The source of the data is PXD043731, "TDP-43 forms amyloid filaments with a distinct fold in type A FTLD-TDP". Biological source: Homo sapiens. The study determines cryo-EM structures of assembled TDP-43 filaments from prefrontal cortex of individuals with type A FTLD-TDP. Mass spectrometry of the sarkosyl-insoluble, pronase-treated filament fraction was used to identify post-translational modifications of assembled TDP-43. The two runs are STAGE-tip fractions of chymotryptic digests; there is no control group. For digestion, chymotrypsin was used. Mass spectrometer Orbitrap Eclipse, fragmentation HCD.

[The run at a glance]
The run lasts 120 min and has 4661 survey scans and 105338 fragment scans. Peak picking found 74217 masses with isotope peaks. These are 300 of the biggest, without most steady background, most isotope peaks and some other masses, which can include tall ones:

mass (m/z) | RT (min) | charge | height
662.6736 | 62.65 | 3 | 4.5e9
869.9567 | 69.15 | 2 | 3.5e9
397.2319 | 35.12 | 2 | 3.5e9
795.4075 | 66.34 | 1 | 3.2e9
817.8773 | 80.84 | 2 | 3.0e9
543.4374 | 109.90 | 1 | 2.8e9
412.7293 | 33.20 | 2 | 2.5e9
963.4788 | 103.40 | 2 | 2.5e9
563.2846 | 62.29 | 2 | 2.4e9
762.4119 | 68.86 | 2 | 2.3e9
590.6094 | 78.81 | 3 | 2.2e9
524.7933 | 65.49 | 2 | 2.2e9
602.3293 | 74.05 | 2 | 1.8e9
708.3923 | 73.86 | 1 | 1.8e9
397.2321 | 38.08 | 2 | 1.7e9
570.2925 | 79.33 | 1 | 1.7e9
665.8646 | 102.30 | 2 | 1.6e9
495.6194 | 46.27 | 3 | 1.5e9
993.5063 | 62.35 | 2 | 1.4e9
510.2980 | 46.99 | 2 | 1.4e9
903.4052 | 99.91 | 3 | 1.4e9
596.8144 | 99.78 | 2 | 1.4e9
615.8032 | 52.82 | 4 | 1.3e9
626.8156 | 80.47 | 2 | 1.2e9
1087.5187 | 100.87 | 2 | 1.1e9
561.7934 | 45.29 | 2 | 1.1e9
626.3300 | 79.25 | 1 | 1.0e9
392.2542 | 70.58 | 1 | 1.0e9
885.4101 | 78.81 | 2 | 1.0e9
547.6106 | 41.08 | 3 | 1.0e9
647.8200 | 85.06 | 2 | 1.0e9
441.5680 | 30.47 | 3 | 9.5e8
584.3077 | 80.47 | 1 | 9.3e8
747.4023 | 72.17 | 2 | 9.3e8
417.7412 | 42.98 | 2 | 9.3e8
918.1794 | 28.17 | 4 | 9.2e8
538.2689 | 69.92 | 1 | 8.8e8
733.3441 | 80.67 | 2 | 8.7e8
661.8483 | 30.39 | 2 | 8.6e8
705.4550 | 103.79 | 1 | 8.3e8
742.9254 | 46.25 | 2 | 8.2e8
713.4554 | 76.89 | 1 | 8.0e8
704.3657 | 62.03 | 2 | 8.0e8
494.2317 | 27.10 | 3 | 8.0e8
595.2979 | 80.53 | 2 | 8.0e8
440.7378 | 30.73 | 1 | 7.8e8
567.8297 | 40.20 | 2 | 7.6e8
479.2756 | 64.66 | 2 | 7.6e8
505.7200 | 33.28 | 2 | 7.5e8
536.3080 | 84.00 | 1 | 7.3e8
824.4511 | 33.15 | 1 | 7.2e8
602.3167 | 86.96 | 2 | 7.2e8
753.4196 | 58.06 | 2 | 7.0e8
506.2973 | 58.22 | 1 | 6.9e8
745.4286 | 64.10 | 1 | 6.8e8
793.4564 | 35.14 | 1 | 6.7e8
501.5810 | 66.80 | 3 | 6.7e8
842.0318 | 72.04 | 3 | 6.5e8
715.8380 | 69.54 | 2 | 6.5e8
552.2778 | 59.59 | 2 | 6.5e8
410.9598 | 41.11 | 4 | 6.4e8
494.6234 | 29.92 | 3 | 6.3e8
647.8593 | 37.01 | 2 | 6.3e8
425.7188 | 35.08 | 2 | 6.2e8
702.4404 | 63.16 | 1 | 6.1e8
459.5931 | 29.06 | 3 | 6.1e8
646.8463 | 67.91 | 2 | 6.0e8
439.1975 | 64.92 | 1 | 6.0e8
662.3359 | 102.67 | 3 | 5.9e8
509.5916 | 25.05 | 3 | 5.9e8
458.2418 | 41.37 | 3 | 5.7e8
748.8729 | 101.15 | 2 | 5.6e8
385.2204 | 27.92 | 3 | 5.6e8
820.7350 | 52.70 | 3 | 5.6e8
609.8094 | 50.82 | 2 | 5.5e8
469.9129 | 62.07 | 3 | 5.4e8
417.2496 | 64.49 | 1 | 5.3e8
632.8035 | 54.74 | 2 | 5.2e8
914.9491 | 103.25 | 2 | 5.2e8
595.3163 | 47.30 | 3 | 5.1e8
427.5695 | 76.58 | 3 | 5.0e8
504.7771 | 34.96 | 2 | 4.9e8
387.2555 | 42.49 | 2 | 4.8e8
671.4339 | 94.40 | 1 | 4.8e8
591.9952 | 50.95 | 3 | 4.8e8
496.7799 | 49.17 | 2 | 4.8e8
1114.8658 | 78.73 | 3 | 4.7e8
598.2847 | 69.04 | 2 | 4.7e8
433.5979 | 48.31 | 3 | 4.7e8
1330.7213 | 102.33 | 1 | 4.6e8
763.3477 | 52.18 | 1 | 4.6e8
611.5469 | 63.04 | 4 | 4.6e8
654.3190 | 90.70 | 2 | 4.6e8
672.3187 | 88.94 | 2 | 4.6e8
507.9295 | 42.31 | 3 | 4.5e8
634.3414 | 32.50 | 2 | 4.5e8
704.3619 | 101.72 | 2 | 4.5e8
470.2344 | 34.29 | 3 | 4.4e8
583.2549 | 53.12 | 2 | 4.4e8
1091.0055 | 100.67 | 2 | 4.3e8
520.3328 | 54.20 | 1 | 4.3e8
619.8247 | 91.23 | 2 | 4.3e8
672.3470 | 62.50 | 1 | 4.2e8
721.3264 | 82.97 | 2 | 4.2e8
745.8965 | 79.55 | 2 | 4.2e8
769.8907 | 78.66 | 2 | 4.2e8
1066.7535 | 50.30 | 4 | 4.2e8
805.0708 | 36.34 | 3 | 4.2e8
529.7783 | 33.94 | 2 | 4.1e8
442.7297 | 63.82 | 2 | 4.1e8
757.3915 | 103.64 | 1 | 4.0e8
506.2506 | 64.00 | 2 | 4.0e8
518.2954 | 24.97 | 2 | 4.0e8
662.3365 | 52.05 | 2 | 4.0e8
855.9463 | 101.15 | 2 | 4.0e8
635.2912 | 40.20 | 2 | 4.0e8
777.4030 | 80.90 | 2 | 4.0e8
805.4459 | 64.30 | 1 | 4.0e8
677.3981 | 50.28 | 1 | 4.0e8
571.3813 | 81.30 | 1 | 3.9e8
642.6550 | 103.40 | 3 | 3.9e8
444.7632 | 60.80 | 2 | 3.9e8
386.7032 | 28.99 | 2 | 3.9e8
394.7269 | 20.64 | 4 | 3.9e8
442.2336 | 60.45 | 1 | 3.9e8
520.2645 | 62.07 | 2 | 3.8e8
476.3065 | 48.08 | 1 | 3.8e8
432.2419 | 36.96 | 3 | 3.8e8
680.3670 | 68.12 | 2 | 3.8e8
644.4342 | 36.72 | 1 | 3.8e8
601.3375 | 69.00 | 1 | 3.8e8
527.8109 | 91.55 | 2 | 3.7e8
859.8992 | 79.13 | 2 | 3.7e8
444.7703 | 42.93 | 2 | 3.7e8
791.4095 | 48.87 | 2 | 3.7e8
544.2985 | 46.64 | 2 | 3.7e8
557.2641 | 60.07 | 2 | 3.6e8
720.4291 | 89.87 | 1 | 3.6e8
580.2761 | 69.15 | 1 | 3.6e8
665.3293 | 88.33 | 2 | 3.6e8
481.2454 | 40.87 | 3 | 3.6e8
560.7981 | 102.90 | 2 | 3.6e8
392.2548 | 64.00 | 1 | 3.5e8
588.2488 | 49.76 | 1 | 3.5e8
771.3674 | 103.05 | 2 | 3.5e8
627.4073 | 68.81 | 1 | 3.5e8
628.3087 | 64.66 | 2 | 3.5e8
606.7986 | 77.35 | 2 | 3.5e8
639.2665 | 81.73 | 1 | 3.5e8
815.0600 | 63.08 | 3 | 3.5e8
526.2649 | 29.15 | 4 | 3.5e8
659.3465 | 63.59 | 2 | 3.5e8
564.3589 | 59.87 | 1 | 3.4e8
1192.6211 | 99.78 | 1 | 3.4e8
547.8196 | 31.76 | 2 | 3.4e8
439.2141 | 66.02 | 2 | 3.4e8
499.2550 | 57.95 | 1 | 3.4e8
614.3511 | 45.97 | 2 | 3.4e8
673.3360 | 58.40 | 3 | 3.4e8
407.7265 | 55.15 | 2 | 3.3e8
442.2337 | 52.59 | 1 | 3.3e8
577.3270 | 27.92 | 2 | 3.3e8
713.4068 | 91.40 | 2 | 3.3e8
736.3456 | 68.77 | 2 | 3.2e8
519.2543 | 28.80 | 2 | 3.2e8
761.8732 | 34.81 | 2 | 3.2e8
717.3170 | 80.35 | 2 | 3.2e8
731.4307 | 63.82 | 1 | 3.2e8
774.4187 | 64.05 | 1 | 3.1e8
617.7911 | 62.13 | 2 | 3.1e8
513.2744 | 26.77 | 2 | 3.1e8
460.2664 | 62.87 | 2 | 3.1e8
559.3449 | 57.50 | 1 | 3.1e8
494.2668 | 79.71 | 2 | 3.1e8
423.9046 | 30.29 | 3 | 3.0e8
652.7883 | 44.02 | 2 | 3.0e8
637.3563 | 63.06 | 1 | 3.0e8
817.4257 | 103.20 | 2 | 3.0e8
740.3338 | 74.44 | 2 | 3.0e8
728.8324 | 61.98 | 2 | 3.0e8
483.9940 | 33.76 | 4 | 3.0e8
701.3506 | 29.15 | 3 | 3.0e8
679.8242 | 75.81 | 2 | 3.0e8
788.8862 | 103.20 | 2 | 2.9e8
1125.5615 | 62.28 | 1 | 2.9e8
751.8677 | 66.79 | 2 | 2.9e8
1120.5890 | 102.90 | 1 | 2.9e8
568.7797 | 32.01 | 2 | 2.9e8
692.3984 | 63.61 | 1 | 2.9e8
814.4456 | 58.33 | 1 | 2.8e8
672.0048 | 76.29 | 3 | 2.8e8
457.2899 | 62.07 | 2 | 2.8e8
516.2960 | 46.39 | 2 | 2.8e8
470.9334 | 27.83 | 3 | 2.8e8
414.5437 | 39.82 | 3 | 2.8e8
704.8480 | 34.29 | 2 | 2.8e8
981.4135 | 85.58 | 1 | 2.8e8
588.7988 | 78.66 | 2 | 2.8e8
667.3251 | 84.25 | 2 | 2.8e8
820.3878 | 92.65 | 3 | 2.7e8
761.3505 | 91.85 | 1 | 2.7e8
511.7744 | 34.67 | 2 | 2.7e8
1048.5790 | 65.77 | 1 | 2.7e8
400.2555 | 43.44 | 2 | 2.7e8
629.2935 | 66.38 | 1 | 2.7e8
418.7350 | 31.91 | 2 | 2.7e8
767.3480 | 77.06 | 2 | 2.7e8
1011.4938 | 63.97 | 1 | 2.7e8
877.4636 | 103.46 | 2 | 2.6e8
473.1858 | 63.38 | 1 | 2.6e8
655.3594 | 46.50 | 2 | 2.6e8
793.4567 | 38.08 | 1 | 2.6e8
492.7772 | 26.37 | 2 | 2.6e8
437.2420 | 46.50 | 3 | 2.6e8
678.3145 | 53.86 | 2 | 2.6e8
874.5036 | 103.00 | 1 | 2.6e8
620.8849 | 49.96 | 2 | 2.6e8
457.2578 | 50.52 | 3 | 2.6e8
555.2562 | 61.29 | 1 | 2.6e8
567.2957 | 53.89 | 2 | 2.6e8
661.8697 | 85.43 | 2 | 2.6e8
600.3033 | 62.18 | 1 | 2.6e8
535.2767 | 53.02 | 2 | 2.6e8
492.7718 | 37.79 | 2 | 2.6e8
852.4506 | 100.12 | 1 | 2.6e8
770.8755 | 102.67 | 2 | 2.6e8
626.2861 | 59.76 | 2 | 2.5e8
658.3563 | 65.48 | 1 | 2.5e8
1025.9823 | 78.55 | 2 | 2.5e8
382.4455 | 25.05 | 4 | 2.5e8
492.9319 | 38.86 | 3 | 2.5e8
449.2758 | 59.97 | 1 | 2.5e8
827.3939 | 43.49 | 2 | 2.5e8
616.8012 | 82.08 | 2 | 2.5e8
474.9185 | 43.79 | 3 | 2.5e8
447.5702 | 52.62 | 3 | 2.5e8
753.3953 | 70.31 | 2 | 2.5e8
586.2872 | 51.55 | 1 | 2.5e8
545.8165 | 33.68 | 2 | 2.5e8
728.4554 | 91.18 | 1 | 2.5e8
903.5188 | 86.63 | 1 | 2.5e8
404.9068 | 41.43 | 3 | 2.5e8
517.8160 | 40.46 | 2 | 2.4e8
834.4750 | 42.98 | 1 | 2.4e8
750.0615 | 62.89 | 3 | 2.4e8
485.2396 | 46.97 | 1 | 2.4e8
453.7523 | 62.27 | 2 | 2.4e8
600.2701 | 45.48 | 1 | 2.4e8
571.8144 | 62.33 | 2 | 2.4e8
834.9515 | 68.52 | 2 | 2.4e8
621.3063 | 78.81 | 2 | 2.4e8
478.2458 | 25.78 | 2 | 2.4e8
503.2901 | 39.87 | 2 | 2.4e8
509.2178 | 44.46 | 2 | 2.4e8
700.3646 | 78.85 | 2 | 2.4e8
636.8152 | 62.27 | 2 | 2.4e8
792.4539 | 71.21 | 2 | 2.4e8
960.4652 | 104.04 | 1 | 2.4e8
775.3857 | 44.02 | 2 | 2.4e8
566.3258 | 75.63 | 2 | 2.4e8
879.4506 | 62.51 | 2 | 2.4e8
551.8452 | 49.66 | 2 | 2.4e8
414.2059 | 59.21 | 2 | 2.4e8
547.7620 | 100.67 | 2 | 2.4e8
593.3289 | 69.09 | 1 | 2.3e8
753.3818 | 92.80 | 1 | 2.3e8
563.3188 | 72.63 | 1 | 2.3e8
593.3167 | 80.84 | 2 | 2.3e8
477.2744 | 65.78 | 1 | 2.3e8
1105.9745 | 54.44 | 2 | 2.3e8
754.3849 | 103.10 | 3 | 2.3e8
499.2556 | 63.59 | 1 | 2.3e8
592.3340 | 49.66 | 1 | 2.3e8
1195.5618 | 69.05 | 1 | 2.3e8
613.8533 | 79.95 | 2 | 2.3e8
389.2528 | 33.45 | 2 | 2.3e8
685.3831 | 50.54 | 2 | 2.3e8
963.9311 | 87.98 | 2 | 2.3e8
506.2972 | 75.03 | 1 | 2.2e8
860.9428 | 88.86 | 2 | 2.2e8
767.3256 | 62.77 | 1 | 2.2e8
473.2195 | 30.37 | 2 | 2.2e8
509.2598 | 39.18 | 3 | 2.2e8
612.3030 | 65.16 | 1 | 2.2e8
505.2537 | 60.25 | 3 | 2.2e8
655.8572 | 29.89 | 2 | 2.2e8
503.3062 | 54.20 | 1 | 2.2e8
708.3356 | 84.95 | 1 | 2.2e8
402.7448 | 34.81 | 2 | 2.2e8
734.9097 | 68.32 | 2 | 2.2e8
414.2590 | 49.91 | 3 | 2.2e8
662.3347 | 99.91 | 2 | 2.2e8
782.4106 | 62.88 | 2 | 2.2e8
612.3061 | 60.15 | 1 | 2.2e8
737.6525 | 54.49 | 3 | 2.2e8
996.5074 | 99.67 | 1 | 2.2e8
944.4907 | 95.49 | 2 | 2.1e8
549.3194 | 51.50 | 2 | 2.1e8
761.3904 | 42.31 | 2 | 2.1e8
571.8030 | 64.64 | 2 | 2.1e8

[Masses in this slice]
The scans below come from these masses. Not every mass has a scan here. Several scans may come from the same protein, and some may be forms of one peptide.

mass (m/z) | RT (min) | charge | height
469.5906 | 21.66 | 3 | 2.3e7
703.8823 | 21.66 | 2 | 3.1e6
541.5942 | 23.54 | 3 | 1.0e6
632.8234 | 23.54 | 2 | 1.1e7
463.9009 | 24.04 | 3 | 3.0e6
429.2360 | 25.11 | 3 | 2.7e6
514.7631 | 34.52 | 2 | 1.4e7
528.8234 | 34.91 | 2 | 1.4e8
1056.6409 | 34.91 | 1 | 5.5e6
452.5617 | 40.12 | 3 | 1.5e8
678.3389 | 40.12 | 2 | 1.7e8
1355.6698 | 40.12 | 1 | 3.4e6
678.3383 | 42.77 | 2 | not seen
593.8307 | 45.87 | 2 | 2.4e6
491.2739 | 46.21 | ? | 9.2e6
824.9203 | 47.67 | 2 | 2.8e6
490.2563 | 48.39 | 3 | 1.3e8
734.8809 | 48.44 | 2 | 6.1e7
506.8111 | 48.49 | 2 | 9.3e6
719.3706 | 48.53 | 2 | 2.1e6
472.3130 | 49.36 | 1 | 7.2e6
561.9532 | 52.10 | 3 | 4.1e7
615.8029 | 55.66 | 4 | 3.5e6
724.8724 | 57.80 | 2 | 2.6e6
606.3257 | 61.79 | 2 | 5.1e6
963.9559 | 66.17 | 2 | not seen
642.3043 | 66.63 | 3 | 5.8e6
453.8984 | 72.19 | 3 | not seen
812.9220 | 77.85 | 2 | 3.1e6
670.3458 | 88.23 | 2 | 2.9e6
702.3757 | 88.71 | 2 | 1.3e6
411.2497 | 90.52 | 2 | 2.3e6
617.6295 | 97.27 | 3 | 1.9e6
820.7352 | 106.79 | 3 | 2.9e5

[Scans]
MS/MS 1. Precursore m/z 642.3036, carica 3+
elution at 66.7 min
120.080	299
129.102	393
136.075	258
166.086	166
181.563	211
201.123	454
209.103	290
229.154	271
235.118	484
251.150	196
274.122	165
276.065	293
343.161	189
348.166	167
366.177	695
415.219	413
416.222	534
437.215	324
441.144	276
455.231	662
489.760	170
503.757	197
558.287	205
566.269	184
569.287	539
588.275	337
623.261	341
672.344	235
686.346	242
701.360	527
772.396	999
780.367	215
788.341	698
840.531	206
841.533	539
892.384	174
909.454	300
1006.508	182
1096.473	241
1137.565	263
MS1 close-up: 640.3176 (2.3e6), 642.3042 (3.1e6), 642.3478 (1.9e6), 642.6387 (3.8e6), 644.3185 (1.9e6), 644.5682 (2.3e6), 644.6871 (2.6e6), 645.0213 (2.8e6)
Candidate: DLHALGSARTDPHLC[Carbamidomethyl]DF [fairly high, 90%]
Peak identities: 166.086 [y1 +F], 441.144 [y3 +C[Carbamidomethyl]D], 788.341 [y6 +PHL], 780.367 [y14(2+)], 566.269 [y15(3+) +H], 366.177 [b3 +DLH], 437.215 [b4 +A], 1137.565 [b11], 569.287 [b11(2+)], 686.346 [b13(2+) +PH], 348.166 [b3-18], 201.123 [a2], 416.222 [internal SART], 623.261 [internal PHLC[Carbamidomethyl]D], 120.080 [immonium F]

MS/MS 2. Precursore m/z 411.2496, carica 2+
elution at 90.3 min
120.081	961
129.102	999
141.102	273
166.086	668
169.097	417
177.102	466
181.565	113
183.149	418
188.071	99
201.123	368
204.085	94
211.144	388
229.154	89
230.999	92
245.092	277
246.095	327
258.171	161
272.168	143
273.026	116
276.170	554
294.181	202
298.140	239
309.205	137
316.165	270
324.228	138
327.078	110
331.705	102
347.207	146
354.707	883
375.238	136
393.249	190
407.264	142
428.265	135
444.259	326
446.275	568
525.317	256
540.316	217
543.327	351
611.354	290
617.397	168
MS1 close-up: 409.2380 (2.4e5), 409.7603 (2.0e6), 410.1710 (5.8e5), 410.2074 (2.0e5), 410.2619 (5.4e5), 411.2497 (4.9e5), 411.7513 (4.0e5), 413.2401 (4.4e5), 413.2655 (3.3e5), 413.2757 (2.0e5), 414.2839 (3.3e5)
Candidate: IPAFVKF [fairly high, 90%]
Peak identities: 166.086 [y1 +F], 294.181 [y2 +K], 393.249 [y3 +V], 540.316 [y4 +F], 611.354 [y5 +A], 354.707 [y6(2+) +P], 211.144 [b2 +IP], 276.170 [y2-18], 375.238 [y3-18], 183.149 [a2], 316.165 [internal PAF], 446.275 [internal AFVK], 543.327 [internal PAFVK], 120.081 [immonium F]

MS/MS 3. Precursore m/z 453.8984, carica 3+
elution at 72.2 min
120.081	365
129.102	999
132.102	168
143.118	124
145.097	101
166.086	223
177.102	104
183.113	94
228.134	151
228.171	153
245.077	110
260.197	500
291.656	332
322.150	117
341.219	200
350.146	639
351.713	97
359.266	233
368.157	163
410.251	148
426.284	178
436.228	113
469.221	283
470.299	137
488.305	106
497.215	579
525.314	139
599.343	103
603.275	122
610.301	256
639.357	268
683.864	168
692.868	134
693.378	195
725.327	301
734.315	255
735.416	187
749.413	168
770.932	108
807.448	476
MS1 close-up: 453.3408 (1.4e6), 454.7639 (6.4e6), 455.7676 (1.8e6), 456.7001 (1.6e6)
Candidate: ETHFLDEEVKL [high, 99%]
Peak identities: 132.102 [y1 +L], 260.197 [y2 +K], 359.266 [y3 +V], 488.305 [y4 +E], 368.157 [b3 +ETH], 470.299 [y4-18], 599.343 [y5-18], 350.146 [b3-18], 497.215 [b4-18], 610.301 [b5-18], 725.327 [b6-18], 120.081 [immonium F]

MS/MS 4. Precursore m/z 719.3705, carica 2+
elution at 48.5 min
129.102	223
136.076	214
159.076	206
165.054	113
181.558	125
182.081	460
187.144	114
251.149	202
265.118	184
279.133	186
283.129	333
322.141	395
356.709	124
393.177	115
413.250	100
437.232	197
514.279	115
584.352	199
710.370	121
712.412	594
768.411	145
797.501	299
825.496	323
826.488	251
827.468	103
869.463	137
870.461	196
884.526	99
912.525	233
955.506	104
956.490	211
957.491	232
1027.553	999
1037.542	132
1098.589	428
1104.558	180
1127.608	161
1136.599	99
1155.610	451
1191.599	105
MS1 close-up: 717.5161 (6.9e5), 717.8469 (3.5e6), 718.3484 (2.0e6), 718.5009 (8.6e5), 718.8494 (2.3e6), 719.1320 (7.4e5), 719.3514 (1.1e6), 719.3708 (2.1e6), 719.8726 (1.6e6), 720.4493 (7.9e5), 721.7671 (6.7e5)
Candidate: TIRNVQLSDAGTY [high, 99%]
Peak identities: 182.081 [y1 +Y], 283.129 [y2 +T], 584.352 [b5], 712.412 [b6 +Q], 356.709 [b6(2+)], 825.496 [b7 +L], 413.250 [b7(2+)], 912.525 [b8 +S], 1027.553 [b9 +D], 514.279 [b9(2+)], 1098.589 [b10 +A], 1155.610 [b11 +G], 265.118 [y2-18], 322.141 [y3-18], 393.177 [y4-18], 187.144 [a2], 797.501 [a7], 884.526 [a8], 710.370 [p-18(2+)], 159.076 [internal GT], 136.076 [immonium Y]

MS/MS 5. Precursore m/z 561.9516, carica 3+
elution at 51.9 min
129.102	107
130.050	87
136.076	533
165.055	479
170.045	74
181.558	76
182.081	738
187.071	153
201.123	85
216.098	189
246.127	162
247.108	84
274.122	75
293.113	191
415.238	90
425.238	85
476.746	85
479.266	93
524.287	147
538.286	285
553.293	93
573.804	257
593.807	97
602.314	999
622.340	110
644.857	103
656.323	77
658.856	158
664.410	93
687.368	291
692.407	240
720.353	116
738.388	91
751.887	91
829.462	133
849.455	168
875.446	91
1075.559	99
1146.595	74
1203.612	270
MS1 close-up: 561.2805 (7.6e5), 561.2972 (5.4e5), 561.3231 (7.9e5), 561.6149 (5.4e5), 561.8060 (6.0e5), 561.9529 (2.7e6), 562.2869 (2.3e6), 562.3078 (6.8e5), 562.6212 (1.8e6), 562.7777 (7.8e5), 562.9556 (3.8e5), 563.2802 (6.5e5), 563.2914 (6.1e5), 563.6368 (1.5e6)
Candidate: TNLHRLGGPEAGLGEY [high, 99%]
Peak identities: 182.081 [y1 +Y], 216.098 [b2 +TN], 622.340 [b5 +LHR], 425.238 [b8(2+) +LGG], 1075.559 [b10 +PE], 538.286 [b10(2+)], 1146.595 [b11 +A], 573.804 [b11(2+)], 1203.612 [b12 +G], 602.314 [b12(2+)], 658.856 [b13(2+) +L], 687.368 [b14(2+) +G], 751.887 [b15(2+) +E], 293.113 [y2-18], 593.807 [b12-17(2+)], 187.071 [internal GE], 136.076 [immonium Y]

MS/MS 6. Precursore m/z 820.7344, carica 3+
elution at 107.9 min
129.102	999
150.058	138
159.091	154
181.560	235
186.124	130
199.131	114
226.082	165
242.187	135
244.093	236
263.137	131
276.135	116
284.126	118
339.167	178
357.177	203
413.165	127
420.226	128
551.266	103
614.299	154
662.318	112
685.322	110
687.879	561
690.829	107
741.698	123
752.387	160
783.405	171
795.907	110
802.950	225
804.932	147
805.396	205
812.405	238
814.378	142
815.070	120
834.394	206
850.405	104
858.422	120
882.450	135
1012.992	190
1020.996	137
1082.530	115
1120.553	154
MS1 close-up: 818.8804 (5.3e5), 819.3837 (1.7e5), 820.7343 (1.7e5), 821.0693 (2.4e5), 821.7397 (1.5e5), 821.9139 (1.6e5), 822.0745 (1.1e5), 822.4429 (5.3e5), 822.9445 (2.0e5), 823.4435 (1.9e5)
Candidate: QDIKKPAEDEWGKTPDAMKAAM [fairly high, 90%]
Peak identities: 150.058 [y1 +M], 420.226 [y4 +KAA], 551.266 [y5 +M], 276.135 [y5(2+)], 834.394 [y8 +PDA], 1120.553 [y11 +GKT], 244.093 [b2 +QD], 357.177 [b3 +I], 1020.996 [b18(2+)], 226.082 [b2-18], 339.167 [b3-18], 662.318 [b11-17(2+)], 690.829 [b12-17(2+)], 805.396 [b14-17(2+)], 815.070 [p-17(3+)], 284.126 [internal PDA], 413.165 [internal PAED], 614.299 [internal PDAMKA], 159.091 [immonium W]

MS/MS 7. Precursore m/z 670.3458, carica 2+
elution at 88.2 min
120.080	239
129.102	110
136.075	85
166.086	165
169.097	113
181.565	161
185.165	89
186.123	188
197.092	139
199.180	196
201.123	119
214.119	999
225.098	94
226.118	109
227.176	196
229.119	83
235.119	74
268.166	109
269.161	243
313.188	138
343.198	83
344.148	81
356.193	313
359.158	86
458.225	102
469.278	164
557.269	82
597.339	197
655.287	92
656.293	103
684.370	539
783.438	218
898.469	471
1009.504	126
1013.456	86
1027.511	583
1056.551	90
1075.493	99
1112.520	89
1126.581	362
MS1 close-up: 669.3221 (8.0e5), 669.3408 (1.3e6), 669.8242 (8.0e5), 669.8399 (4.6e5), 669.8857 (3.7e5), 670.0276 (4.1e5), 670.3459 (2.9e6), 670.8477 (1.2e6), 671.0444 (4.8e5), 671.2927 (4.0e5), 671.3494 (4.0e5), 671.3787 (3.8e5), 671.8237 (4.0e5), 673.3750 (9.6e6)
Candidate: VNVEDVSGAISHL [high, 99%]
Peak identities: 269.161 [y2 +HL], 356.193 [y3 +S], 469.278 [y4 +I], 597.339 [y6 +GA], 684.370 [y7 +S], 783.438 [y8 +V], 898.469 [y9 +D], 1027.511 [y10 +E], 1126.581 [y11 +V], 214.119 [b2 +VN], 313.188 [b3 +V], 1009.504 [y10-18], 197.092 [b2-17], 186.123 [a2], 201.123 [internal IS], 225.098 [internal SH], 229.119 [internal VE], 344.148 [internal VED], 359.158 [internal DVSG]

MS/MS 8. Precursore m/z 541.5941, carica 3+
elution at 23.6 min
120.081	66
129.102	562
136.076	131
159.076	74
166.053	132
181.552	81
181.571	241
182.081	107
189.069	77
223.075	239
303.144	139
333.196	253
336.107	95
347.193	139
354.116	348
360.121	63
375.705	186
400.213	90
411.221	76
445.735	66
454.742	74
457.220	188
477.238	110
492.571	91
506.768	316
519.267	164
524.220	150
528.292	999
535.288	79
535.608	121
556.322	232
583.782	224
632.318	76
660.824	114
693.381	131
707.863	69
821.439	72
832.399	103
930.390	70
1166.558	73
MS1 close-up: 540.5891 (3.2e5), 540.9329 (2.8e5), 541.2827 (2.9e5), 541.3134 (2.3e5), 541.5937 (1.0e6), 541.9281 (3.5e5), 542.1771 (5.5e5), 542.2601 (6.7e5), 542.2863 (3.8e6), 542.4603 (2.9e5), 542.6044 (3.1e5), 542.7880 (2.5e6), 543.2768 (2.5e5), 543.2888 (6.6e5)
Candidate: SRAQLHGASEEPGHF [high, 99%]
Peak identities: 303.144 [y2 +HF], 457.220 [y4 +PG], 930.390 [y9], 556.322 [b5], 693.381 [b6 +H], 347.193 [b6(2+)], 375.705 [b7(2+) +G], 821.439 [b8 +A], 411.221 [b8(2+)], 454.742 [b9(2+) +S], 519.267 [b10(2+) +E], 1166.558 [b11 +E], 583.782 [b11(2+)], 632.318 [b12(2+) +P], 660.824 [b13(2+) +G], 445.735 [b9-18(2+)], 120.081 [immonium F]

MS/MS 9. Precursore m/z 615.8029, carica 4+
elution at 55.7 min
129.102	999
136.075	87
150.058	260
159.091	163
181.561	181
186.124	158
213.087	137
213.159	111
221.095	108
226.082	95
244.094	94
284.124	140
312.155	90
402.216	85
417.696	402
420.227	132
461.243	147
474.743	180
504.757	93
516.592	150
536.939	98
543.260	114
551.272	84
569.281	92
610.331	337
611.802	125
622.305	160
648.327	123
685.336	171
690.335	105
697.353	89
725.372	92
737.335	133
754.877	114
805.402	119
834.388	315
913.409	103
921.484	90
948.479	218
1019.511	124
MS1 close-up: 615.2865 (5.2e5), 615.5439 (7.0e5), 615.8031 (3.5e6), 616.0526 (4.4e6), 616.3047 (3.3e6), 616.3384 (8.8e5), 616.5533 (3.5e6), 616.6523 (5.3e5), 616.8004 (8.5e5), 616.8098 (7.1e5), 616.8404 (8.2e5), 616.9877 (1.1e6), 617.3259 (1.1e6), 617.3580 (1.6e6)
Same neutral mass as scan 6, in a different charge state, but 52 min earlier. Recurring here: scan 6's b2, y1, y4, y5 and y8.
Candidate: QDIKKPAEDEWGKTPDAMKAAM [fairly high, 90%]
Peak identities: 150.058 [y1 +M], 221.095 [y2 +A], 420.227 [y4 +KA], 551.272 [y5 +M], 622.305 [y6 +A], 737.335 [y7 +D], 834.388 [y8 +P], 417.696 [y8(2+)], 244.094 [b2 +QD], 402.216 [y4-18], 226.082 [b2-18], 504.757 [b9-17(2+)], 569.281 [b10-17(2+)], 690.335 [b12-18(2+)], 754.877 [b13-17(2+)], 805.402 [b14-17(2+)], 284.124 [internal PDA], 543.260 [internal PDAMK], 159.091 [immonium W]

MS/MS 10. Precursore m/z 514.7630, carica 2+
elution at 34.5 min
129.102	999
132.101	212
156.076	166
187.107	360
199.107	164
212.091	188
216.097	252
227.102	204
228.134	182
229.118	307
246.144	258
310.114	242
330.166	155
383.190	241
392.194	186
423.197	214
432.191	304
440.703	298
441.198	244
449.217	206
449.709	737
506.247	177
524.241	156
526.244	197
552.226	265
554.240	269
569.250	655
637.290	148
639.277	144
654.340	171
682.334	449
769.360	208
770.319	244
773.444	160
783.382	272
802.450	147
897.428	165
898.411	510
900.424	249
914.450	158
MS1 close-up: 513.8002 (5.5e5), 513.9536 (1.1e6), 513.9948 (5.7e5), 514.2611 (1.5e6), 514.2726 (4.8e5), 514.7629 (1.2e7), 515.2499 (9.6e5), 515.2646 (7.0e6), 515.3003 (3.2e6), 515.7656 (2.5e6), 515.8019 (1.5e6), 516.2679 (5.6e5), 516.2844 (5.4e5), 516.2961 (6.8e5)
Candidate: KMGDHLTNL [high, 99%]
Peak identities: 132.101 [y1 +L], 246.144 [y2 +N], 900.424 [y8], 432.191 [b4], 569.250 [b5 +H], 682.334 [b6 +L], 783.382 [b7 +T], 392.194 [b7(2+)], 897.428 [b8 +N], 449.217 [b8(2+)], 228.134 [y2-18], 229.118 [y2-17], 330.166 [y3-17], 552.226 [b5-17], 383.190 [b7-18(2+)], 440.703 [b8-17(2+)], 654.340 [a6], 506.247 [p-17(2+)], 216.097 [internal TN], 310.114 [internal GDH], 423.197 [internal GDHL]

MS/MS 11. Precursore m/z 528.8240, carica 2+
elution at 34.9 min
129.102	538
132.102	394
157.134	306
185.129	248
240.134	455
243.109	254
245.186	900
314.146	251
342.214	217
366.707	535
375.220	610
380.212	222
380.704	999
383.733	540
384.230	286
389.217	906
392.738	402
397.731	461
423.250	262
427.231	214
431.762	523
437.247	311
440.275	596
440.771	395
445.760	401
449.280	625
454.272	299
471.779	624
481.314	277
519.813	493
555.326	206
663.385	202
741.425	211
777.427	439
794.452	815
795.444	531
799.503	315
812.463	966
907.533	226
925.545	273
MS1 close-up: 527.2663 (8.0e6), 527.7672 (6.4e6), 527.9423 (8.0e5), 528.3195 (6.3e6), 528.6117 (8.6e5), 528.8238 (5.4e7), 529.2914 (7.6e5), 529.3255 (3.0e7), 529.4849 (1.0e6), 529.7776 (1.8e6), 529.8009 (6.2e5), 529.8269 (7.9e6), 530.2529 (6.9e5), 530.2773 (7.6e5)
Candidate: EKKLNQALL [high, 99%]
Peak identities: 132.102 [y1 +L], 245.186 [y2 +L], 799.503 [y7], 741.425 [b6], 812.463 [b7 +A], 925.545 [b8 +L], 240.134 [b2-18], 481.314 [b4-18], 794.452 [b7-18], 397.731 [b7-18(2+)], 907.533 [b8-18], 454.272 [b8-18(2+)], 314.146 [internal NQA], 427.231 [internal LNQA]

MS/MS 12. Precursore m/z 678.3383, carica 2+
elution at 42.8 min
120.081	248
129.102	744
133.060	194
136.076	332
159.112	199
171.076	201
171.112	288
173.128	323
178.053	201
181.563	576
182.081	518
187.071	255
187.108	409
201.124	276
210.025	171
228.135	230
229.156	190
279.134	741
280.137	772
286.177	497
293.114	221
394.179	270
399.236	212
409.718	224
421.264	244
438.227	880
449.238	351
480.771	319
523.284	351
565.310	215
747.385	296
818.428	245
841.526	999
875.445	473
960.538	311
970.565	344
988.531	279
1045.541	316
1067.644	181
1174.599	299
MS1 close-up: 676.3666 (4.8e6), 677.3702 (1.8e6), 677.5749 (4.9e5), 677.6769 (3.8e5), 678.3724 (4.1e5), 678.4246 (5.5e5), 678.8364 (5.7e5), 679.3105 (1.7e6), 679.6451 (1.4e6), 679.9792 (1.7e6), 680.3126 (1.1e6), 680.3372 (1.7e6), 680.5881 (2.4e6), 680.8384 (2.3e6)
Relative to scan 5, this peptide measures about 328.17 Da lighter. Shared peaks include scan 5's y1. Moved by the same mass, divided by the ion's charge: that scan's b10 to 747.385 (b7 here), b11 to 818.428 (b8 here), b11(2+) to 409.718 (b8(2+) here), b12 to 875.445 (b9 here), b12(2+) to 438.227 (b9(2+) here).
Candidate: HRLGGPEAGLGEY [high, 99%]
Peak identities: 182.081 [y1 +Y], 747.385 [b7], 818.428 [b8 +A], 409.718 [b8(2+)], 875.445 [b9 +G], 438.227 [b9(2+)], 988.531 [b10 +L], 1045.541 [b11 +G], 523.284 [b11(2+)], 1174.599 [b12 +E], 293.114 [y2-18], 960.538 [a10], 228.135 [internal LGG], 136.076 [immonium Y]

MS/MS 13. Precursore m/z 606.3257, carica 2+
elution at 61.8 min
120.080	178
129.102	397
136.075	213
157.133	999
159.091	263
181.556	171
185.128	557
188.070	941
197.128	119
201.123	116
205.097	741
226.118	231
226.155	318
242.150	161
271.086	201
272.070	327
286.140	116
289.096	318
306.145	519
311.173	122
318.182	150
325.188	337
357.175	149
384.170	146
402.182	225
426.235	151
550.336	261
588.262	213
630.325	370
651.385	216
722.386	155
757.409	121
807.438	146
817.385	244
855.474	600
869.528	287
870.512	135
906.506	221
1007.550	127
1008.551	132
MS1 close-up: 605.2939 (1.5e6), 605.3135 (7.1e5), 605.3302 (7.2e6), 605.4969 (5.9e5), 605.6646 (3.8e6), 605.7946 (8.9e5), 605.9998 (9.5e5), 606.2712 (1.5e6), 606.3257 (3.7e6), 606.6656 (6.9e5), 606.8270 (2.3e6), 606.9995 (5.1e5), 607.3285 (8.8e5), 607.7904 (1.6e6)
Candidate: ALGDPKPQVTW [high, 99%]
Peak identities: 205.097 [y1 +W], 306.145 [y2 +T], 630.325 [y5 +PQV], 855.474 [y7 +PK], 185.128 [b2 +AL], 242.150 [b3 +G], 357.175 [b4 +D], 807.438 [b8], 906.506 [b9 +V], 1007.550 [b10 +T], 157.133 [a2], 201.123 [internal VT], 226.118 [internal PQ], 226.155 [internal PK], 286.140 [internal LGD], 325.188 [internal PQV], 426.235 [internal PQVT], 550.336 [internal PKPQV], 651.385 [internal PKPQVT], 159.091 [immonium W], 1008.551 [b10 M+1]

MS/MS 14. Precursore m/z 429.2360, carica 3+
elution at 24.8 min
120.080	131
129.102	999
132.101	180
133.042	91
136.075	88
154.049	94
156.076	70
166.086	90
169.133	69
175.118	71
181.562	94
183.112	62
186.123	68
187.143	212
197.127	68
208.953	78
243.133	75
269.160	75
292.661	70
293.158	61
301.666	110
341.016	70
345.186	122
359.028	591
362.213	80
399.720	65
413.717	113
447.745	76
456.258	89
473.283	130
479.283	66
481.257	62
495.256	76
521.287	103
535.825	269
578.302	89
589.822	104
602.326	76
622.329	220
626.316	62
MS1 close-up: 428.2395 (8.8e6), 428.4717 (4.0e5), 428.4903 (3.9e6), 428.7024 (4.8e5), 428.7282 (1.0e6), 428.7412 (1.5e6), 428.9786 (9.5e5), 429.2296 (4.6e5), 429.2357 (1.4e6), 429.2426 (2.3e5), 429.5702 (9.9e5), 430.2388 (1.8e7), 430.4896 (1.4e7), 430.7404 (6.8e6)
Candidate: IKKM[Oxidation]GDHLTNL [fairly high, 90%]
Peak identities: 132.101 [y1 +L], 345.186 [b6(2+)], 413.717 [b7(2+) +H], 578.302 [y10-17(2+)]

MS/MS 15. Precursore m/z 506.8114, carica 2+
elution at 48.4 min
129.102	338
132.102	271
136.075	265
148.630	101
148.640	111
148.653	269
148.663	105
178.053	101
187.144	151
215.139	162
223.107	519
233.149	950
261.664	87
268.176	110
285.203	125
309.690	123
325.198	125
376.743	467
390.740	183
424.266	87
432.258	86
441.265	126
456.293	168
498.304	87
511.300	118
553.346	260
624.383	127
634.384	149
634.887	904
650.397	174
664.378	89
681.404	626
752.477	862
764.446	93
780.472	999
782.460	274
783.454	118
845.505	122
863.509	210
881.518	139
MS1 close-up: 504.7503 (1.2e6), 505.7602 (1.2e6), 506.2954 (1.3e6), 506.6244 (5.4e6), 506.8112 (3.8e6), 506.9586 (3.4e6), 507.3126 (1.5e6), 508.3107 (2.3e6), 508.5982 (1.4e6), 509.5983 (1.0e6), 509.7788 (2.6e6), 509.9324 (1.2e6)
Candidate: KRPELGVTL [high, 99%]
Peak identities: 132.102 [y1 +L], 233.149 [y2 +T], 285.203 [b2 +KR], 511.300 [b4 +PE], 624.383 [b5 +L], 681.404 [b6 +G], 780.472 [b7 +V], 390.740 [b7(2+)], 881.518 [b8 +T], 441.265 [b8(2+)], 215.139 [y2-18], 268.176 [b2-17], 664.378 [b6-17], 863.509 [b8-18], 432.258 [b8-18(2+)], 752.477 [a7]

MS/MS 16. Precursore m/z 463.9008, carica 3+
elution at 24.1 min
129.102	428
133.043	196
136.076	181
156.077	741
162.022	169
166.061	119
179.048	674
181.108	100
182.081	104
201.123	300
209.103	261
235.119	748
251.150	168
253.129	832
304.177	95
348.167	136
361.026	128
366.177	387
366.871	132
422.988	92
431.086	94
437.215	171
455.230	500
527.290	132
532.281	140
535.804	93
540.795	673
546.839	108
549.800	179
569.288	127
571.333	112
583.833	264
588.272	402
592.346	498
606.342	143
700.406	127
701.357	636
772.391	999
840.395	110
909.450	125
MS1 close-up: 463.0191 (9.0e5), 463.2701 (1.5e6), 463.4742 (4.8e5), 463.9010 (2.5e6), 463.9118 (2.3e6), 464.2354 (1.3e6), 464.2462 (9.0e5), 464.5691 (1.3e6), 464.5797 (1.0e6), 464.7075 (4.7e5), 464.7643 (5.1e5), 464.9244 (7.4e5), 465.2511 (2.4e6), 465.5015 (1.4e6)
Against scan 1, this peptide measures about 535.21 Da lighter. The peaks in common include that scan's b3, b4 and b11(2+). Shifted by that mass: that scan's y6 to 253.129 (y2 here).
Candidate: DLHALGSARTDPH [fairly high, 90%]
Peak identities: 156.077 [y1 +H], 253.129 [y2 +P], 840.395 [y8], 366.177 [b3 +DLH], 437.215 [b4 +A], 569.288 [b11(2+)], 235.119 [y2-18], 348.167 [b3-18], 201.123 [a2]

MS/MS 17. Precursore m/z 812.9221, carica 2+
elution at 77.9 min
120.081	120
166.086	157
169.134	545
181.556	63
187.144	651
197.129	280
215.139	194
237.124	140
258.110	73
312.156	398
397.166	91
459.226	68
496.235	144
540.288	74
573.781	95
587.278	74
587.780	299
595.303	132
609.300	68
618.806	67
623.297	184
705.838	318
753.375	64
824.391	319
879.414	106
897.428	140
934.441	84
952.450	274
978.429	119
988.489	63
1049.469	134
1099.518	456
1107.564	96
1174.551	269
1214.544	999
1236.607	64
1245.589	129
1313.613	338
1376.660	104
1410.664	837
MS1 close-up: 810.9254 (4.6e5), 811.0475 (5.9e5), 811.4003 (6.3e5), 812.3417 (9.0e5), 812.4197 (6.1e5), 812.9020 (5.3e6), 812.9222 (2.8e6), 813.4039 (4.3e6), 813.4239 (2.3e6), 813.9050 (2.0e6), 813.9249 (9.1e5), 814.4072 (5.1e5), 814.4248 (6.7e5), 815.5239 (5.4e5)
Candidate: VC[Carbamidomethyl]HVVGTSGPLEASVL [fairly high, 90%]
Peak identities: 397.166 [b3 +VC[Carbamidomethyl]H], 496.235 [b4 +V], 595.303 [b5 +V], 753.375 [b7 +GT], 897.428 [b9 +SG], 1107.564 [b11 +PL], 1236.607 [b12 +E], 618.806 [b12(2+)], 879.414 [b9-18], 1376.660 [b14-18]

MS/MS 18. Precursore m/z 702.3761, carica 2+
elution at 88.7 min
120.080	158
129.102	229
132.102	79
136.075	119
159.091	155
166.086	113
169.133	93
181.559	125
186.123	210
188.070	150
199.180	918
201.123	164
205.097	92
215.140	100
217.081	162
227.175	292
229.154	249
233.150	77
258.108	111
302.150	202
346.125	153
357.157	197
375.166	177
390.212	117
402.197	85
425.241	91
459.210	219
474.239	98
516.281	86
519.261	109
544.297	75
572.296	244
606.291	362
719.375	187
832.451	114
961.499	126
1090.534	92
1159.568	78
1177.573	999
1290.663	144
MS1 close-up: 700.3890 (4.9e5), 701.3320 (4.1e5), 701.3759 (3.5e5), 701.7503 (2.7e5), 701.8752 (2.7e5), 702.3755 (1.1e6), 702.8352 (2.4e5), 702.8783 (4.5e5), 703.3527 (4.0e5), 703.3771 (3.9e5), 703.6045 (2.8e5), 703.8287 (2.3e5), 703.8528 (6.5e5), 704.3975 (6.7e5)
Candidate: IISEELISEGKW [high, 99%]
Peak identities: 205.097 [y1 +W], 390.212 [y3 +GK], 519.261 [y4 +E], 606.291 [y5 +S], 719.375 [y6 +I], 832.451 [y7 +L], 961.499 [y8 +E], 1090.534 [y9 +E], 1177.573 [y10 +S], 1290.663 [y11 +I], 227.175 [b2 +II], 572.296 [b5 +SEE], 1159.568 [y10-18], 425.241 [b4-18], 199.180 [a2], 544.297 [a5], 186.123 [internal GK], 201.123 [internal IS], 217.081 [internal SE], 346.125 [internal SEE], 402.197 [internal SEGK], 459.210 [internal ISEE], 159.091 [immonium W]

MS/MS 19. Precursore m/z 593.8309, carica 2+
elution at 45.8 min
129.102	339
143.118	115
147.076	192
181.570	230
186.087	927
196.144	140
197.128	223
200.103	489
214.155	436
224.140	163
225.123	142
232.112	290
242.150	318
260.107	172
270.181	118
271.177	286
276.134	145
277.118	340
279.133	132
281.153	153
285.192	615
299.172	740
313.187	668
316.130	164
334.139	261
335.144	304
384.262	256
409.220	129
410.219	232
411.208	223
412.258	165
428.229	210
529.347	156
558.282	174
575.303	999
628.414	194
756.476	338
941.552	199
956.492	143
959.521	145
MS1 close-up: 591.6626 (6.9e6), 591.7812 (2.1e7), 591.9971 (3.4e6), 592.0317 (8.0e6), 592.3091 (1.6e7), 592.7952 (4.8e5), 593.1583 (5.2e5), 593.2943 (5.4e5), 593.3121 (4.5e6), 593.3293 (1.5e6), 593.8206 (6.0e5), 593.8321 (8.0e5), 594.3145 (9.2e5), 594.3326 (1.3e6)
Candidate: SSAGQQVARAVL [fairly high, 90%]
Peak identities: 529.347 [y5], 628.414 [y6 +V], 756.476 [y7 +Q], 941.552 [y9 +GQ], 956.492 [b10], 147.076 [a2]

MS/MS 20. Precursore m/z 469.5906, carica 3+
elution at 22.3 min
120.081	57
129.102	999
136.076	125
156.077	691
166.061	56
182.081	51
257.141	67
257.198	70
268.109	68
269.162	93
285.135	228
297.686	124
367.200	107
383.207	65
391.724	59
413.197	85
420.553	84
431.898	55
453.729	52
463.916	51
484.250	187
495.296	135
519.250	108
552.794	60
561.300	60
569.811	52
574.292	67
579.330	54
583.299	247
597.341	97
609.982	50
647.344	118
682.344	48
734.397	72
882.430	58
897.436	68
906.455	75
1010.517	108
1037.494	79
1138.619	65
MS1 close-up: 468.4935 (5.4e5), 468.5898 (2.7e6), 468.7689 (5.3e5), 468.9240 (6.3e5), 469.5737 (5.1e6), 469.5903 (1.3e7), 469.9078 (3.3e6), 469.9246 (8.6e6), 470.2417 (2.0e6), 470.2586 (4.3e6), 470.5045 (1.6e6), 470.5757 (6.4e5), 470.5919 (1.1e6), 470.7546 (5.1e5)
Candidate: IKKMGDHLTNLH [high, 99%]
Peak identities: 156.077 [y1 +H], 269.162 [y2 +L], 383.207 [y3 +N], 484.250 [y4 +T], 597.341 [y5 +L], 734.397 [y6 +H], 906.455 [y8 +GD], 453.729 [y8(2+)], 1037.494 [y9 +M], 519.250 [y9(2+)], 583.299 [y10(2+) +K], 647.344 [y11(2+) +K], 431.898 [y11(3+)], 1138.619 [b10], 569.811 [b10(2+)], 579.330 [y5-18], 574.292 [y10-18(2+)], 561.300 [b10-17(2+)], 463.916 [p-17(3+)], 257.198 [internal KK]

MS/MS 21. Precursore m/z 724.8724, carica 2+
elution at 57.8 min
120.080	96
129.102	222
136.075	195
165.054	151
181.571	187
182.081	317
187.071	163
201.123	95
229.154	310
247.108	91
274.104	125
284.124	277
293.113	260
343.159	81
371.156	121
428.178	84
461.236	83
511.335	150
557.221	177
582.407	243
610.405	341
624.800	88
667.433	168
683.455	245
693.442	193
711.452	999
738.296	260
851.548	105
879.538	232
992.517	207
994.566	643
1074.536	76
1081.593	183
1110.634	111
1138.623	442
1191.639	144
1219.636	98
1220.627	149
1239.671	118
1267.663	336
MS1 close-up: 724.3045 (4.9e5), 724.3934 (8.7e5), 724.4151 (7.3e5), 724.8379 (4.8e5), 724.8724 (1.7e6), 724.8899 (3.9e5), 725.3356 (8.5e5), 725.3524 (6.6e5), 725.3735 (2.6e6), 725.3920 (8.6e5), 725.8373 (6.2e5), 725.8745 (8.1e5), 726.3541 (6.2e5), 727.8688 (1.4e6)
Candidate: RLLQVTPADSGEY [high, 99%]
Peak identities: 182.081 [y1 +Y], 738.296 [y7], 511.335 [b4], 610.405 [b5 +V], 711.452 [b6 +T], 879.538 [b8 +PA], 994.566 [b9 +D], 1081.593 [b10 +S], 1138.623 [b11 +G], 1267.663 [b12 +E], 293.113 [y2-18], 693.442 [b6-18], 582.407 [a5], 683.455 [a6], 851.548 [a8], 1239.671 [a12], 187.071 [internal AD], 201.123 [internal VT], 274.104 [internal ADS], 284.124 [internal PAD], 371.156 [internal PADS], 428.178 [internal PADSG], 557.221 [internal PADSGE], 136.075 [immonium Y]

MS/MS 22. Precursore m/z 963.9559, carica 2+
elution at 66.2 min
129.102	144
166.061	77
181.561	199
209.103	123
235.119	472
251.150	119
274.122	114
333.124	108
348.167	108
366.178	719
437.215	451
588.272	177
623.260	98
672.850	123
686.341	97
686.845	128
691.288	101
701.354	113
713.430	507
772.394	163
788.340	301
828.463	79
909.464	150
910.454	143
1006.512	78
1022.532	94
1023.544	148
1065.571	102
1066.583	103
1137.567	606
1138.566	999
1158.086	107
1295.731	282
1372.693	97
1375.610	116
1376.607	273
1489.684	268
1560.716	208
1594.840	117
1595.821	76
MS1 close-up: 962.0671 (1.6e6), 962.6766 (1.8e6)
Candidate: DLHALGSARTDPHLC[Carbamidomethyl]DF as its M+2 isotope [fairly high, 90%]
Peak identities: 691.288 [y5], 788.340 [y6 +P], 1375.610 [y12], 366.178 [b3 +DLH], 437.215 [b4 +A], 1022.532 [b10], 1137.567 [b11 +D], 686.341 [b13(2+) +PH], 348.167 [b3-18], 623.260 [internal PHLC[Carbamidomethyl]D], 686.845 [b13(2+) M+1], 1023.544 [b10 M+1], 1138.566 [b11 M+1], 1376.607 [y12 M+1]

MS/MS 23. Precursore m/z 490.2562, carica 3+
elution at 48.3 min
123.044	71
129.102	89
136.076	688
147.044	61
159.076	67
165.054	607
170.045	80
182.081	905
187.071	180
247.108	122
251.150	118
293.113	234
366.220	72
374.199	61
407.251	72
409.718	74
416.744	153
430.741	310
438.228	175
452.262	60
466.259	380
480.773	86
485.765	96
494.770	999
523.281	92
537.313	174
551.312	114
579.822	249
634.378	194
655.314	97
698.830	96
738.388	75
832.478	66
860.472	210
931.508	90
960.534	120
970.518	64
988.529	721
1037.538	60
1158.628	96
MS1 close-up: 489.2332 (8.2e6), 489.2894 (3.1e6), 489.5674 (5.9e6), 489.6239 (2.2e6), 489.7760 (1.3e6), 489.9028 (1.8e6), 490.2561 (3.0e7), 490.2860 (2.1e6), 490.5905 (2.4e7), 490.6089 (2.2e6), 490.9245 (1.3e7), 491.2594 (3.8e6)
Relative to scan 12, this peptide measures about 113.08 Da heavier. Recurring here: that scan's y1. Shifted by that mass, divided by the ion's charge: that scan's b7 to 860.472 (b8 here), b8 to 931.508 (b9 here), b8(2+) to 466.259 (b9(2+) here), b9 to 988.529 (b10 here), b9(2+) to 494.770 (b10(2+) here).
Candidate: LHRLGGPEAGLGEY [fairly high, 90%]
Peak identities: 182.081 [y1 +Y], 251.150 [b2 +LH], 407.251 [b3 +R], 634.378 [b6 +LGG], 366.220 [b7(2+) +P], 860.472 [b8 +E], 430.741 [b8(2+)], 931.508 [b9 +A], 466.259 [b9(2+)], 988.529 [b10 +G], 494.770 [b10(2+)], 551.312 [b11(2+) +L], 1158.628 [b12 +G], 579.822 [b12(2+)], 293.113 [y2-18], 970.518 [b10-18], 485.765 [b10-18(2+)], 832.478 [a8], 960.534 [a10], 159.076 [internal GE-28], 187.071 [internal GE], 136.076 [immonium Y]

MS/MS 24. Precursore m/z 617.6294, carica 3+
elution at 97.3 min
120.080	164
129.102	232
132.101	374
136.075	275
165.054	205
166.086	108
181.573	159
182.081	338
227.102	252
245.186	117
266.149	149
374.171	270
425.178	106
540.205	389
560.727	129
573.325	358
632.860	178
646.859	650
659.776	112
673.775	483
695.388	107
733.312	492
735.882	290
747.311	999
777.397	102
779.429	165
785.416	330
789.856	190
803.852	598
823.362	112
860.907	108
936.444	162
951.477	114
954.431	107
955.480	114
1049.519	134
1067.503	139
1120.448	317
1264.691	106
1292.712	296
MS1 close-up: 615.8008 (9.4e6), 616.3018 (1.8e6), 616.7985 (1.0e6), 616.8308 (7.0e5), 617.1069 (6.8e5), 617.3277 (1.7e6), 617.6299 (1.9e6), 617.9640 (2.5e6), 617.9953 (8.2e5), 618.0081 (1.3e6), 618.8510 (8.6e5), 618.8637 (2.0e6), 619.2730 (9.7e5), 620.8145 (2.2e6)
Candidate: SEAHDPNMTHPEFLIL [fairly high, 90%]
Peak identities: 132.101 [y1 +L], 245.186 [y2 +I], 425.178 [b4], 540.205 [b5 +D], 1120.448 [b10], 560.727 [b10(2+)], 673.775 [b12(2+) +PE], 747.311 [b13(2+) +F], 803.852 [b14(2+) +L], 374.171 [internal PEF], 120.080 [immonium F]

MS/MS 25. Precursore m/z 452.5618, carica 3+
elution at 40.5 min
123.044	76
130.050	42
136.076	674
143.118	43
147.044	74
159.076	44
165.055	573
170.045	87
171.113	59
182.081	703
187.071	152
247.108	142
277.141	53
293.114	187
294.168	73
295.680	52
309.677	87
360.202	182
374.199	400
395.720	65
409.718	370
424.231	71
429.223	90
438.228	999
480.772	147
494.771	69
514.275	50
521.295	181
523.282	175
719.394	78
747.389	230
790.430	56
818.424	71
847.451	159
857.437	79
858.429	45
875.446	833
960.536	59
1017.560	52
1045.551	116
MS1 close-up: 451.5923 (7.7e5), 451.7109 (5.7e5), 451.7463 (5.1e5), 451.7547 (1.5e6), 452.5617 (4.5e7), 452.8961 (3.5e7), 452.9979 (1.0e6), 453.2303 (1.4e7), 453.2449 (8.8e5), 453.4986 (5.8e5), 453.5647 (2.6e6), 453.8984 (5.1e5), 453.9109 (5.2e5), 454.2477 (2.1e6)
The same neutral mass as scan 12, at another charge, but 2 min earlier. Recurring here: scan 12's b7, b8, b8(2+), b9, b9(2+), b11, b11(2+) and y1.
Candidate: HRLGGPEAGLGEY [high, 99%]
Peak identities: 182.081 [y1 +Y], 294.168 [b2 +HR], 521.295 [b5 +LGG], 309.677 [b6(2+) +P], 747.389 [b7 +E], 374.199 [b7(2+)], 818.424 [b8 +A], 409.718 [b8(2+)], 875.446 [b9 +G], 438.228 [b9(2+)], 494.771 [b10(2+) +L], 1045.551 [b11 +G], 523.282 [b11(2+)], 293.114 [y2-18], 277.141 [b2-17], 857.437 [b9-18], 858.429 [b9-17], 429.223 [b9-18(2+)], 514.275 [b11-18(2+)], 719.394 [a7], 790.430 [a8], 847.451 [a9], 1017.560 [a11], 143.118 [internal LG-28], 159.076 [internal GE-28], 171.113 [internal LG], 187.071 [internal GE], 136.076 [immonium Y]

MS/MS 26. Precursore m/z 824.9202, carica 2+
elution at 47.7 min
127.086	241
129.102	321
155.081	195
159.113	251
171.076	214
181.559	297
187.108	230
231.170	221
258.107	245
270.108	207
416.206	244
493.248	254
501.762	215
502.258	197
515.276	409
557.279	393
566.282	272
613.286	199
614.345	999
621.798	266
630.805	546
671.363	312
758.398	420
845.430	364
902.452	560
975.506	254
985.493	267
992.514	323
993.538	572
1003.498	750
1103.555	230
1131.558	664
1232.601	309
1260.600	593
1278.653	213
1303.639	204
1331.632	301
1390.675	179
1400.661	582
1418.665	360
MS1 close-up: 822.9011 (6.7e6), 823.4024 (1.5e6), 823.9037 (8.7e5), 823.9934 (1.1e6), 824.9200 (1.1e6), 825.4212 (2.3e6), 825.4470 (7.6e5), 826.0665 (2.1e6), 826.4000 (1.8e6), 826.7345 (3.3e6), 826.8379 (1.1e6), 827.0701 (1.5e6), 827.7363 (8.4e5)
Candidate: VC[Carbamidomethyl]RVVGSSGTQEASVL [high, 99%]
Peak identities: 231.170 [y2 +VL], 416.206 [b3 +VC[Carbamidomethyl]R], 515.276 [b4 +V], 614.345 [b5 +V], 671.363 [b6 +G], 758.398 [b7 +S], 845.430 [b8 +S], 902.452 [b9 +G], 1003.498 [b10 +T], 502.258 [b10(2+)], 1131.558 [b11 +Q], 566.282 [b11(2+)], 1260.600 [b12 +E], 630.805 [b12(2+)], 1331.632 [b13 +A], 1418.665 [b14 +S], 985.493 [b10-18], 493.248 [b10-18(2+)], 557.279 [b11-18(2+)], 621.798 [b12-18(2+)], 1400.661 [b14-18], 975.506 [a10], 1232.601 [a12], 1303.639 [a13], 1390.675 [a14], 159.113 [internal SV-28], 187.108 [internal SV], 258.107 [internal QE]

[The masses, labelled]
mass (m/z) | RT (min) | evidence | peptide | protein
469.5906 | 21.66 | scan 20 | IKKMGDHLTNLH | FTL
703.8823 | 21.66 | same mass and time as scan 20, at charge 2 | IKKMGDHLTNLH | FTL
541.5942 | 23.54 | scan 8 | SRAQLHGASEEPGHF | HSPG2
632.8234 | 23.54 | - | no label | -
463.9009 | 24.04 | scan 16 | DLHALGSARTDPH | FTL
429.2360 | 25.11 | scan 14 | IKKM[Oxidation]GDHLTNL | FTL
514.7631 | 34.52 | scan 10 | KMGDHLTNL | FTL
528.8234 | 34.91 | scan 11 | EKKLNQALL | FTL
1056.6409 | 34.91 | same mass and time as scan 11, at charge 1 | EKKLNQALL | FTL
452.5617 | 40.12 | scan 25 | HRLGGPEAGLGEY | FTL
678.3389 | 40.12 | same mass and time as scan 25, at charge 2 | HRLGGPEAGLGEY | FTL
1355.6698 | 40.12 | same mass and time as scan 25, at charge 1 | HRLGGPEAGLGEY | FTL
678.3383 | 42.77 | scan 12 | HRLGGPEAGLGEY | FTL
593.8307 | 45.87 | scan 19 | SSAGQQVARAVL | HSPG2
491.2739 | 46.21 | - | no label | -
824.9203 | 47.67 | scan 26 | VC[Carbamidomethyl]RVVGSSGTQEASVL | HSPG2
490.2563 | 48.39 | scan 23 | LHRLGGPEAGLGEY | -
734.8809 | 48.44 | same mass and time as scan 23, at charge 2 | LHRLGGPEAGLGEY | -
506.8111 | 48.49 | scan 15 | KRPELGVTL | GYG1 (or a close relative)
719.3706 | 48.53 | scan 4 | TIRNVQLSDAGTY | HSPG2
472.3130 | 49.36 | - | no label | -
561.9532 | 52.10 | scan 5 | TNLHRLGGPEAGLGEY | FTL
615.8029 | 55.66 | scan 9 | QDIKKPAEDEWGKTPDAMKAAM | FTL
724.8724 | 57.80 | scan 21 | RLLQVTPADSGEY | HSPG2
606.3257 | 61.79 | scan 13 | ALGDPKPQVTW | HSPG2
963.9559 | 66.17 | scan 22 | DLHALGSARTDPHLC[Carbamidomethyl]DF as its M+2 isotope | FTL
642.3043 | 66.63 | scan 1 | DLHALGSARTDPHLC[Carbamidomethyl]DF | FTL
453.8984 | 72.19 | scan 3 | ETHFLDEEVKL | FTL
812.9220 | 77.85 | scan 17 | VC[Carbamidomethyl]HVVGTSGPLEASVL | HSPG2
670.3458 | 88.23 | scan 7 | VNVEDVSGAISHL | GYG1
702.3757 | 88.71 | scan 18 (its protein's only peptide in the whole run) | IISEELISEGKW | NUDT5 (rests on one peptide)
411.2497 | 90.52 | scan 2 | IPAFVKF | -
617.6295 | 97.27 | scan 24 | SEAHDPNMTHPEFLIL | GYG1 (or a close relative)
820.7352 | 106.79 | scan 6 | QDIKKPAEDEWGKTPDAMKAAM | FTL

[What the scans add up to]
- Scans 1, 3, 5, 6, 9, 10, 11, 12, 14, 16, 20, 22 and 25: 10 peptides of Ferritin light chain (FTL, P02792). These scans cover residues 80-101, 104-129 and 131-165 of its 175 residues.
- Scans 4, 8, 13, 17, 19, 21 and 26: 7 peptides of Basement membrane-specific heparan sulfate proteoglycan core protein (HSPG2, P98160). These scans cover residues 939-953, 1826-1838, 1937-1948, 2217-2232, 2489-2517 and 3512-3522 of its 4391 residues.
- Scans 7, 15 and 24: 3 peptides of Isoform GN-1 of Glycogenin-1 (GYG1, P46976-2). These scans cover residues 76-84, 233-248 and 274-286 of its 333 residues. 2 of the peptides could also come from a close relative.